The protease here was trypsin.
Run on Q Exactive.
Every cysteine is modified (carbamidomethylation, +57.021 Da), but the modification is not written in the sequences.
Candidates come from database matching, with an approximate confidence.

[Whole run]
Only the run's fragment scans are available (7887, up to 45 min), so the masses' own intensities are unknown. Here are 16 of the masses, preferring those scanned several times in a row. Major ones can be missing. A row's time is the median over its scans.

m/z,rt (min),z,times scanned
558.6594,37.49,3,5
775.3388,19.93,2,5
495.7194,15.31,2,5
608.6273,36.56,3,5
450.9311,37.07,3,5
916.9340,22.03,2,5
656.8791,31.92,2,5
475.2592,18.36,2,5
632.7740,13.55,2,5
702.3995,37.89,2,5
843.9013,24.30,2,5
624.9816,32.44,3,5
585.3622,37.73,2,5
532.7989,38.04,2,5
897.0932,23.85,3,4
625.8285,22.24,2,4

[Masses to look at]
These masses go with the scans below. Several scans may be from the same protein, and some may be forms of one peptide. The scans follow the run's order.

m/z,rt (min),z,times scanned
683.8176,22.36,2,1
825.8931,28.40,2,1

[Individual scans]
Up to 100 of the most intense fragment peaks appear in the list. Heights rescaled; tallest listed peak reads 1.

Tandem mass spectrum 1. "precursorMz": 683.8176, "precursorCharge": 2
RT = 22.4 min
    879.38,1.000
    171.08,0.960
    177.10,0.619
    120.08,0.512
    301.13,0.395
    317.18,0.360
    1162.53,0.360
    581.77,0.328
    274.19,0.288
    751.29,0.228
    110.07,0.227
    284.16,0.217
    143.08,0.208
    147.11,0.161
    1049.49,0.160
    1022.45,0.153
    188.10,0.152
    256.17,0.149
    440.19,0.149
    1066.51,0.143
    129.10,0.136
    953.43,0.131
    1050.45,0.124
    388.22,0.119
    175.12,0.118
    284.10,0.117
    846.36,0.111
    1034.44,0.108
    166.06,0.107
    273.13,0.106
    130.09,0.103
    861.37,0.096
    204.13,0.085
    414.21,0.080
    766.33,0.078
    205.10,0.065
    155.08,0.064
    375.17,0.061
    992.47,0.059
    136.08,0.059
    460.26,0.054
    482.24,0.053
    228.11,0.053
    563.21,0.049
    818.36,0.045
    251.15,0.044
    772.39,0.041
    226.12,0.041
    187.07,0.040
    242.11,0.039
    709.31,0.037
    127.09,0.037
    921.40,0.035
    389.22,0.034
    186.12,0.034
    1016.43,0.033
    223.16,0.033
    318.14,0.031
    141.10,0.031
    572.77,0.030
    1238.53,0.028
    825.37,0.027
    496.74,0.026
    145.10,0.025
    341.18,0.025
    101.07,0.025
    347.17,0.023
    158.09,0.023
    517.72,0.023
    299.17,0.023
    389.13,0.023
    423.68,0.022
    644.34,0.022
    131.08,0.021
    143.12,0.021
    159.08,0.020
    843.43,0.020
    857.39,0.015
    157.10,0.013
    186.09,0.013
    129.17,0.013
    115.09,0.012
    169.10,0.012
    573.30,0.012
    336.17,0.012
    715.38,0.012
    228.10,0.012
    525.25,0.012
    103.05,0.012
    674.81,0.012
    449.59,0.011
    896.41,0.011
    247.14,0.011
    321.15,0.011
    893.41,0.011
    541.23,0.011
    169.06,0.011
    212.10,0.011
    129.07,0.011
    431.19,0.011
Peak annotations: 175.12 (y1 +R); 274.19 (y2 +V); 389.22 (y3 +D); 825.37 (y7); 896.41 (y8 +A); 953.43 (y9 +G); 1066.51 (y10 +L); 301.13 (b2 +YH); 414.21 (b3 +L); 158.09 (y1-NH3); 879.38 (y8-NH3); 440.19 (y8-NH3²⁺); 1049.49 (y10-NH3); 525.25 (y10-NH3²⁺); 273.13 (a2); 389.13 (TGDD internal); 110.07 (imm H); 136.08 (imm Y)
Leading candidate: YHLGAYTGDDVR (25%); alternatively KMDIMM(ox)AEPER (15%); alternatively KMDIM(ox)MAEPER (15%)

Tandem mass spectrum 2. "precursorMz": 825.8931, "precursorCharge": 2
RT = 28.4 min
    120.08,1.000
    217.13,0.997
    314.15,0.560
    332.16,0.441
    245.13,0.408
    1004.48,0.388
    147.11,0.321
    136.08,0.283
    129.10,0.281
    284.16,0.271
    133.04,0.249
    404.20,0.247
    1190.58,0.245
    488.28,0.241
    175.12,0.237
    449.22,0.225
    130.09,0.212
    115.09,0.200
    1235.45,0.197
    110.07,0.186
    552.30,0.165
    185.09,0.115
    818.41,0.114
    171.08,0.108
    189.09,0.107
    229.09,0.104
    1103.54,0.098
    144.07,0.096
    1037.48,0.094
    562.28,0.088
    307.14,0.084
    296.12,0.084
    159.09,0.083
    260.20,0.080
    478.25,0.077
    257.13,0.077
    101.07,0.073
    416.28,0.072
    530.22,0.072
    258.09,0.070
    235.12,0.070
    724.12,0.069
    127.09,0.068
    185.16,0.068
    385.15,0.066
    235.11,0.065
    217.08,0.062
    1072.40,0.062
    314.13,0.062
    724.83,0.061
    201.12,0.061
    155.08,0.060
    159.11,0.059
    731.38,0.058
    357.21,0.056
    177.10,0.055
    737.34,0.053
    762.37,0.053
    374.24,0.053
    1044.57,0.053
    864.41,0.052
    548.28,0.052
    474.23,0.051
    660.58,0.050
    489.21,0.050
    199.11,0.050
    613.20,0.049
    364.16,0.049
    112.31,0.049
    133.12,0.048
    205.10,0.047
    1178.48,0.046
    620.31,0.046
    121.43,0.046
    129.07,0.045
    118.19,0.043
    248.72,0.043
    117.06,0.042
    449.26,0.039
Peak annotations: 147.11 (y1 +K); 260.20 (y2 +L); 374.24 (y3 +N); 488.28 (y4 +N); 731.38 (y6 +GW); 818.41 (y7 +S); 474.23 (y8²⁺ +E); 1004.48 (y9 +G); 1103.54 (y10 +V); 1190.58 (y11 +S); 217.08 (b2 +DT); 314.13 (b3 +P); 129.10 (y1-H2O); 130.09 (y1-NH3); 357.21 (y3-NH3); 296.12 (b3-H2O); 530.22 (b5-H2O); 189.09 (a2); 314.15 (PFS-H2O internal); 332.16 (PFS internal); 120.08 (imm F); 159.09 (imm W)
Leading candidate: DTPFSVGESGWNNLK (99%)

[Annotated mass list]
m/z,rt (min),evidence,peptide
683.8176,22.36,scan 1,YHLGAYTGDDVR (only a guess)
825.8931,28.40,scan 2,DTPFSVGESGWNNLK